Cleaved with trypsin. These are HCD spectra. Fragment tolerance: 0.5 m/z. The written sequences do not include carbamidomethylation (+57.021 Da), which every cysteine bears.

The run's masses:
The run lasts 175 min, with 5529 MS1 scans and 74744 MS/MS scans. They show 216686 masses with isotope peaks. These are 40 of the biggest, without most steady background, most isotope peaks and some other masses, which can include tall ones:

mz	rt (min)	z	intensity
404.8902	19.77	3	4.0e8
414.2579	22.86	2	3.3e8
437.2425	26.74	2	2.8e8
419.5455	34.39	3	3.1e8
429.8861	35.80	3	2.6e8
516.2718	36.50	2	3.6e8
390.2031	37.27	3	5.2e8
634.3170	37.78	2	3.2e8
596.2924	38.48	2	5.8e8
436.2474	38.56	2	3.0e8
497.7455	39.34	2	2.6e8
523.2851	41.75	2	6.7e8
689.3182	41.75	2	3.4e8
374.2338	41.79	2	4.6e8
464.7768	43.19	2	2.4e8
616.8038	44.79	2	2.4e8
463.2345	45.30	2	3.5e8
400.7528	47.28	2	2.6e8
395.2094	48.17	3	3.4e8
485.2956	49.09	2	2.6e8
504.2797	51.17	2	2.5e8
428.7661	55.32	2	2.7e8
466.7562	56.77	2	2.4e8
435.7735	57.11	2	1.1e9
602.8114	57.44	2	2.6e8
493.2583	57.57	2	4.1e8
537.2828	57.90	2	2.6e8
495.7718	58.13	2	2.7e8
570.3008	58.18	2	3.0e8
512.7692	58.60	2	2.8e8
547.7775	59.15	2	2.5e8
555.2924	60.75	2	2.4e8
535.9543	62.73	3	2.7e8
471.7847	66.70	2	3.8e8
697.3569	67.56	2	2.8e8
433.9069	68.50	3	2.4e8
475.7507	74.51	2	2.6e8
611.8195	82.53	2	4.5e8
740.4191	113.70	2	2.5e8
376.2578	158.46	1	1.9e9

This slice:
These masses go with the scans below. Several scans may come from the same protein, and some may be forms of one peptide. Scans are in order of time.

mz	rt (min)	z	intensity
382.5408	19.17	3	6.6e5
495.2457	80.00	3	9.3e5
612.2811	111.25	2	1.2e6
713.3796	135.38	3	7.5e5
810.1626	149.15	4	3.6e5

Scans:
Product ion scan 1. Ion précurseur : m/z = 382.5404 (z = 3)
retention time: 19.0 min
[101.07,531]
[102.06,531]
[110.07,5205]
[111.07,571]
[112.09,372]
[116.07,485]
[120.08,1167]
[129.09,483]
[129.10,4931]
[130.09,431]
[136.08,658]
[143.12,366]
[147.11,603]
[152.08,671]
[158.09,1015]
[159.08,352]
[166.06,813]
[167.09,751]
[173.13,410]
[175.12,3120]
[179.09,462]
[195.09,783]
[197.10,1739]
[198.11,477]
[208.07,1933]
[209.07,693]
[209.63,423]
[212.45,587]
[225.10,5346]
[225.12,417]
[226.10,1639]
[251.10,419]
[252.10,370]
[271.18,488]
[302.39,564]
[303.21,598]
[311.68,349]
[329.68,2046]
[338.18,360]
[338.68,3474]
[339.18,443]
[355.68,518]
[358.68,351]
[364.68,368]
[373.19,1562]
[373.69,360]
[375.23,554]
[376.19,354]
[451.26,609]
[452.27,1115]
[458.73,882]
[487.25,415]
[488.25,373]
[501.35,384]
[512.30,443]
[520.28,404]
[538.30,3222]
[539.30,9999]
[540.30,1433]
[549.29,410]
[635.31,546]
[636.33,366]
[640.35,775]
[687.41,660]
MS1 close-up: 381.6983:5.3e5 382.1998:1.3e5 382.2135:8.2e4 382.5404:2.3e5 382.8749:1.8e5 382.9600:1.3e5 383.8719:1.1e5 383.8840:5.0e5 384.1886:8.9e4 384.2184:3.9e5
Best hit: ATGTGWALGVGR
P(correct): 35%
Alternative assignments: TKFEQHTVR [10%]
More than one sequence is compatible with the scan.
Matched peaks under the best match:
[101.07,531] <n/a>
[102.06,531] <n/a>
[110.07,5205] <n/a>
[111.07,571] <n/a>
[112.09,372] <n/a>
[116.07,485] <n/a>
[120.08,1167] <n/a>
[129.09,483] <n/a>
[129.10,4931] <n/a>
[130.09,431] <n/a>
[136.08,658] <n/a>
[143.12,366] <n/a>
[147.11,603] <n/a>
[152.08,671] <n/a>
[158.09,1015] <y1-NH3>
[159.08,352] <n/a>
[166.06,813] <y3++ or b4++>
[167.09,751] <n/a>
[173.13,410] <b2>
[175.12,3120] <y1>
[179.09,462] <n/a>
[195.09,783] <n/a>
[197.10,1739] <n/a>
[198.11,477] <n/a>
[208.07,1933] <n/a>
[209.07,693] <n/a>
[209.63,423] <n/a>
[212.45,587] <n/a>
[225.10,5346] <n/a>
[225.12,417] <n/a>
[226.10,1639] <n/a>
[251.10,419] <n/a>
[252.10,370] <n/a>
[271.18,488] <n/a>
[302.39,564] <n/a>
[303.21,598] <n/a>
[311.68,349] <n/a>
[329.68,2046] <n/a>
[338.18,360] <n/a>
[338.68,3474] <n/a>
[339.18,443] <n/a>
[355.68,518] <n/a>
[358.68,351] <n/a>
[364.68,368] <n/a>
[373.19,1562] <n/a>
[373.69,360] <n/a>
[375.23,554] <n/a>
[376.19,354] <n/a>
[451.26,609] <n/a>
[452.27,1115] <n/a>
[458.73,882] <y9++>
[487.25,415] <n/a>
[488.25,373] <n/a>
[501.35,384] <y5>
[512.30,443] <n/a>
[520.28,404] <n/a>
[538.30,3222] <n/a>
[539.30,9999] <n/a>
[540.30,1433] <n/a>
[549.29,410] <n/a>
[635.31,546] <n/a>
[636.33,366] <n/a>
[640.35,775] <n/a>
[687.41,660] <n/a>

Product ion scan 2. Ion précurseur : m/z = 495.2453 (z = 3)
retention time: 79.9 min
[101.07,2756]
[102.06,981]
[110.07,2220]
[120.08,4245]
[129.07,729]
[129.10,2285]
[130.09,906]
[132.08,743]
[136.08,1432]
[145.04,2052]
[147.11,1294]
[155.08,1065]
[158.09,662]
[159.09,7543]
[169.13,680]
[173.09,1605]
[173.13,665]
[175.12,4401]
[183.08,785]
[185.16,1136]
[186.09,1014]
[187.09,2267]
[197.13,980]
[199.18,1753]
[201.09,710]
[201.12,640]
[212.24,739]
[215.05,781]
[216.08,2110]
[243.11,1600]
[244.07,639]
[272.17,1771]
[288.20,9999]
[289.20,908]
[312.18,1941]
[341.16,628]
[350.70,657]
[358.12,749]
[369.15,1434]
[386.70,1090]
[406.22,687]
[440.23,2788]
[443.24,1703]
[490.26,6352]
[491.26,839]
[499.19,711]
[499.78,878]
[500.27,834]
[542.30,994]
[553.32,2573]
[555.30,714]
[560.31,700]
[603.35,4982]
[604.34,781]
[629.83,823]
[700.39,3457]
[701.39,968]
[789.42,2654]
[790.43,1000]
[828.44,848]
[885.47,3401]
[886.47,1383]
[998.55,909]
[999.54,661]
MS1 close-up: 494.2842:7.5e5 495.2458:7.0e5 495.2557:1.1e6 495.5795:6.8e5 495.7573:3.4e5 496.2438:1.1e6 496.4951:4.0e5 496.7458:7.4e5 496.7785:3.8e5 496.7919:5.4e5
Best hit: EGEGLLPSPGWEGR
P(correct): 40%
Alternative assignments: EGISRLM[+15.9949]QNYEK [10%]
More than one sequence is compatible with the scan.
Matched peaks under the best match:
[101.07,2756] <n/a>
[102.06,981] <n/a>
[110.07,2220] <n/a>
[120.08,4245] <n/a>
[129.07,729] <n/a>
[129.10,2285] <n/a>
[130.09,906] <n/a>
[132.08,743] <n/a>
[136.08,1432] <n/a>
[145.04,2052] <n/a>
[147.11,1294] <n/a>
[155.08,1065] <n/a>
[158.09,662] <y1-NH3>
[159.09,7543] <imm W>
[169.13,680] <b2-H2O>
[173.09,1605] <n/a>
[173.13,665] <n/a>
[175.12,4401] <y1>
[183.08,785] <n/a>
[185.16,1136] <n/a>
[186.09,1014] <n/a>
[187.09,2267] <b2>
[197.13,980] <n/a>
[199.18,1753] <n/a>
[201.09,710] <n/a>
[201.12,640] <n/a>
[212.24,739] <n/a>
[215.05,781] <y2-NH3>
[216.08,2110] <n/a>
[243.11,1600] <n/a>
[244.07,639] <n/a>
[272.17,1771] <n/a>
[288.20,9999] <a3>
[289.20,908] <n/a>
[312.18,1941] <n/a>
[341.16,628] <n/a>
[350.70,657] <n/a>
[358.12,749] <n/a>
[369.15,1434] <n/a>
[386.70,1090] <n/a>
[406.22,687] <n/a>
[440.23,2788] <n/a>
[443.24,1703] <y8++>
[490.26,6352] <n/a>
[491.26,839] <n/a>
[499.19,711] <n/a>
[499.78,878] <y9++>
[500.27,834] <n/a>
[542.30,994] <n/a>
[553.32,2573] <b11-H2O++>
[555.30,714] <n/a>
[560.31,700] <n/a>
[603.35,4982] <n/a>
[604.34,781] <n/a>
[629.83,823] <n/a>
[700.39,3457] <n/a>
[701.39,968] <n/a>
[789.42,2654] <n/a>
[790.43,1000] <n/a>
[828.44,848] <n/a>
[885.47,3401] <y8>
[886.47,1383] <y8 iso1>
[998.55,909] <y9>
[999.54,661] <y9 iso1>

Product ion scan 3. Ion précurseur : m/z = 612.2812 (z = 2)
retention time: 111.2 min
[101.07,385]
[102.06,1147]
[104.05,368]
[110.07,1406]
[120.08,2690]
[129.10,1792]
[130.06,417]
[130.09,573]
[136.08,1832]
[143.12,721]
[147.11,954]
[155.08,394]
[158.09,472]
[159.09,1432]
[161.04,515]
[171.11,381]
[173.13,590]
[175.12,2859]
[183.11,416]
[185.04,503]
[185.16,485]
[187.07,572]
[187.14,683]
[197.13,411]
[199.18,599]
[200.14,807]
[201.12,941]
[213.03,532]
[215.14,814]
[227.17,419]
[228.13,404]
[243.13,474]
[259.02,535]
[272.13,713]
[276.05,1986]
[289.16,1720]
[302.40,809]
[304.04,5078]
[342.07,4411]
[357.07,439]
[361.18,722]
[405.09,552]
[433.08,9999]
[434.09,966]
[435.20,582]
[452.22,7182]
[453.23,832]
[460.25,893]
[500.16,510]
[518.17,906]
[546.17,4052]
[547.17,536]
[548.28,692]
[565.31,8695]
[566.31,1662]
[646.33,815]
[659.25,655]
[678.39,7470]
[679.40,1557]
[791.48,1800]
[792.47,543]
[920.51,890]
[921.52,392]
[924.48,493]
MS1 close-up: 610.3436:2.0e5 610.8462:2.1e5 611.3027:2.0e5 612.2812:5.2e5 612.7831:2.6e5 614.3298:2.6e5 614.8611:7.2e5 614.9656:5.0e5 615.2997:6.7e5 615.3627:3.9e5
Best hit: QFSAEDLEER
P(correct): 98%
Matched peaks:
[101.07,385] <a1>
[102.06,1147] <n/a>
[104.05,368] <n/a>
[110.07,1406] <n/a>
[120.08,2690] <imm F>
[129.10,1792] <n/a>
[130.06,417] <n/a>
[130.09,573] <n/a>
[136.08,1832] <n/a>
[143.12,721] <n/a>
[147.11,954] <n/a>
[155.08,394] <n/a>
[158.09,472] <y1-NH3>
[159.09,1432] <n/a>
[161.04,515] <n/a>
[171.11,381] <n/a>
[173.13,590] <n/a>
[175.12,2859] <y1>
[183.11,416] <n/a>
[185.04,503] <n/a>
[185.16,485] <n/a>
[187.07,572] <n/a>
[187.14,683] <n/a>
[197.13,411] <n/a>
[199.18,599] <n/a>
[200.14,807] <n/a>
[201.12,941] <n/a>
[213.03,532] <n/a>
[215.14,814] <n/a>
[227.17,419] <n/a>
[228.13,404] <n/a>
[243.13,474] <n/a>
[259.02,535] <b2-NH3>
[272.13,713] <n/a>
[276.05,1986] <b2>
[289.16,1720] <n/a>
[302.40,809] <n/a>
[304.04,5078] <y2>
[342.07,4411] <n/a>
[357.07,439] <n/a>
[361.18,722] <n/a>
[405.09,552] <n/a>
[433.08,9999] <y3>
[434.09,966] <b4>
[435.20,582] <n/a>
[452.22,7182] <n/a>
[453.23,832] <n/a>
[460.25,893] <n/a>
[500.16,510] <n/a>
[518.17,906] <n/a>
[546.17,4052] <y4>
[547.17,536] <y4 iso1>
[548.28,692] <y9++>
[565.31,8695] <n/a>
[566.31,1662] <n/a>
[646.33,815] <n/a>
[659.25,655] <n/a>
[678.39,7470] <b6>
[679.40,1557] <b6 iso1>
[791.48,1800] <n/a>
[792.47,543] <n/a>
[920.51,890] <n/a>
[921.52,392] <n/a>
[924.48,493] <n/a>

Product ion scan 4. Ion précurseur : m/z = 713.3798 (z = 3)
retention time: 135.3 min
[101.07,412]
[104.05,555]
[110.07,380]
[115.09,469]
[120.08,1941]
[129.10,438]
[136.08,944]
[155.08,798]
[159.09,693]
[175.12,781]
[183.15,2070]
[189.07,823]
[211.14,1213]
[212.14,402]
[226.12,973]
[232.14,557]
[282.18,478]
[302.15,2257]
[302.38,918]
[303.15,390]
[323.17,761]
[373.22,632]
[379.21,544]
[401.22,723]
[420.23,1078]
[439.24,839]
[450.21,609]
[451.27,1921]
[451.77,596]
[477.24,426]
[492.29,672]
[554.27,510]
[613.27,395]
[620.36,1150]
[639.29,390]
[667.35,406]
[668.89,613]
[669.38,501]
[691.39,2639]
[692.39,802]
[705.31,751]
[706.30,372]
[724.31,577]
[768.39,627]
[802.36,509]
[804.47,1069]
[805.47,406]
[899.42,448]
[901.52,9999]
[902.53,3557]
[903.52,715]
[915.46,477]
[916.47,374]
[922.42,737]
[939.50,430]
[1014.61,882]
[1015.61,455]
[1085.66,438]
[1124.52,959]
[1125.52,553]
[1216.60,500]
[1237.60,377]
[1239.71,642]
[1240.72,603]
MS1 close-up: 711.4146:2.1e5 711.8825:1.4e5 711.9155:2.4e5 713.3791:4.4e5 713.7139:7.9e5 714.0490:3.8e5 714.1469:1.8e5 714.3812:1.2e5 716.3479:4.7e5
Best hit: MGLVSCGPPPQLPLAQIFGR
P(correct): 90%
Matched peaks:
[101.07,412] <n/a>
[104.05,555] <n/a>
[110.07,380] <n/a>
[115.09,469] <n/a>
[120.08,1941] <imm F>
[129.10,438] <n/a>
[136.08,944] <n/a>
[155.08,798] <n/a>
[159.09,693] <n/a>
[175.12,781] <y1>
[183.15,2070] <n/a>
[189.07,823] <b2>
[211.14,1213] <n/a>
[212.14,402] <n/a>
[226.12,973] <n/a>
[232.14,557] <y2>
[282.18,478] <n/a>
[302.15,2257] <b3>
[302.38,918] <n/a>
[303.15,390] <n/a>
[323.17,761] <n/a>
[373.22,632] <a4>
[379.21,544] <y3>
[401.22,723] <b4>
[420.23,1078] <n/a>
[439.24,839] <n/a>
[450.21,609] <n/a>
[451.27,1921] <y8++>
[451.77,596] <n/a>
[477.24,426] <n/a>
[492.29,672] <y4>
[554.27,510] <n/a>
[613.27,395] <n/a>
[620.36,1150] <y5>
[639.29,390] <n/a>
[667.35,406] <n/a>
[668.89,613] <y12++>
[669.38,501] <n/a>
[691.39,2639] <y6>
[692.39,802] <y6 iso1>
[705.31,751] <b7>
[706.30,372] <b7 iso1>
[724.31,577] <n/a>
[768.39,627] <n/a>
[802.36,509] <b8>
[804.47,1069] <y7>
[805.47,406] <y7 iso1>
[899.42,448] <b9>
[901.52,9999] <y8>
[902.53,3557] <y8 iso1>
[903.52,715] <n/a>
[915.46,477] <n/a>
[916.47,374] <n/a>
[922.42,737] <n/a>
[939.50,430] <n/a>
[1014.61,882] <y9>
[1015.61,455] <y9 iso1>
[1085.66,438] <n/a>
[1124.52,959] <b11>
[1125.52,553] <b11 iso1>
[1216.60,500] <n/a>
[1237.60,377] <b12>
[1239.71,642] <y11>
[1240.72,603] <y11 iso1>

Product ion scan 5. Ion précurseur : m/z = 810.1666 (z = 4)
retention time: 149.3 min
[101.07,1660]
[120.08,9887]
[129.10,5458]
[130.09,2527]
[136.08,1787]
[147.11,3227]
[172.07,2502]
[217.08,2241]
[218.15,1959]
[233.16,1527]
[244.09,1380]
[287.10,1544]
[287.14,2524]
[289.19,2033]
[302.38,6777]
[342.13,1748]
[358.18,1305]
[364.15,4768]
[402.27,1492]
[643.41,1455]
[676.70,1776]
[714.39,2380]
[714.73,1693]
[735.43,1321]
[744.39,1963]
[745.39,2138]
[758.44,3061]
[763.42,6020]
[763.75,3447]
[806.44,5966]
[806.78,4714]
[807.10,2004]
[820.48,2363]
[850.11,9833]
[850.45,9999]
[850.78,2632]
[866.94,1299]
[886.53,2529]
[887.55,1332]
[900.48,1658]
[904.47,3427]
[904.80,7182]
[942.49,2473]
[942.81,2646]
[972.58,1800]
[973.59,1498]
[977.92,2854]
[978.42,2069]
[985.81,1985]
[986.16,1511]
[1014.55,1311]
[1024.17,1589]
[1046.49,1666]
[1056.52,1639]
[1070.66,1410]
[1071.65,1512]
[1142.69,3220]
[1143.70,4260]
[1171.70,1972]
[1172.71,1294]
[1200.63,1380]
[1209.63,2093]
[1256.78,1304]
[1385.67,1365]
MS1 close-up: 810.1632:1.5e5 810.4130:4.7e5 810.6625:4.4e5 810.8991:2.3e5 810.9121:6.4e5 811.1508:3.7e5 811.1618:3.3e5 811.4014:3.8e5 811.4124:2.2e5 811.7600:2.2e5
Best hit: not identified

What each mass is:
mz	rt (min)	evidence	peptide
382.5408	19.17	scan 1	ATGTGWALGVGR (only a guess)
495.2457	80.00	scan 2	EGEGLLPSPGWEGR (only a guess)
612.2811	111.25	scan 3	QFSAEDLEER
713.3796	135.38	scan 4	MGLVSCGPPPQLPLAQIFGR
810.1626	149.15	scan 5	unlabelled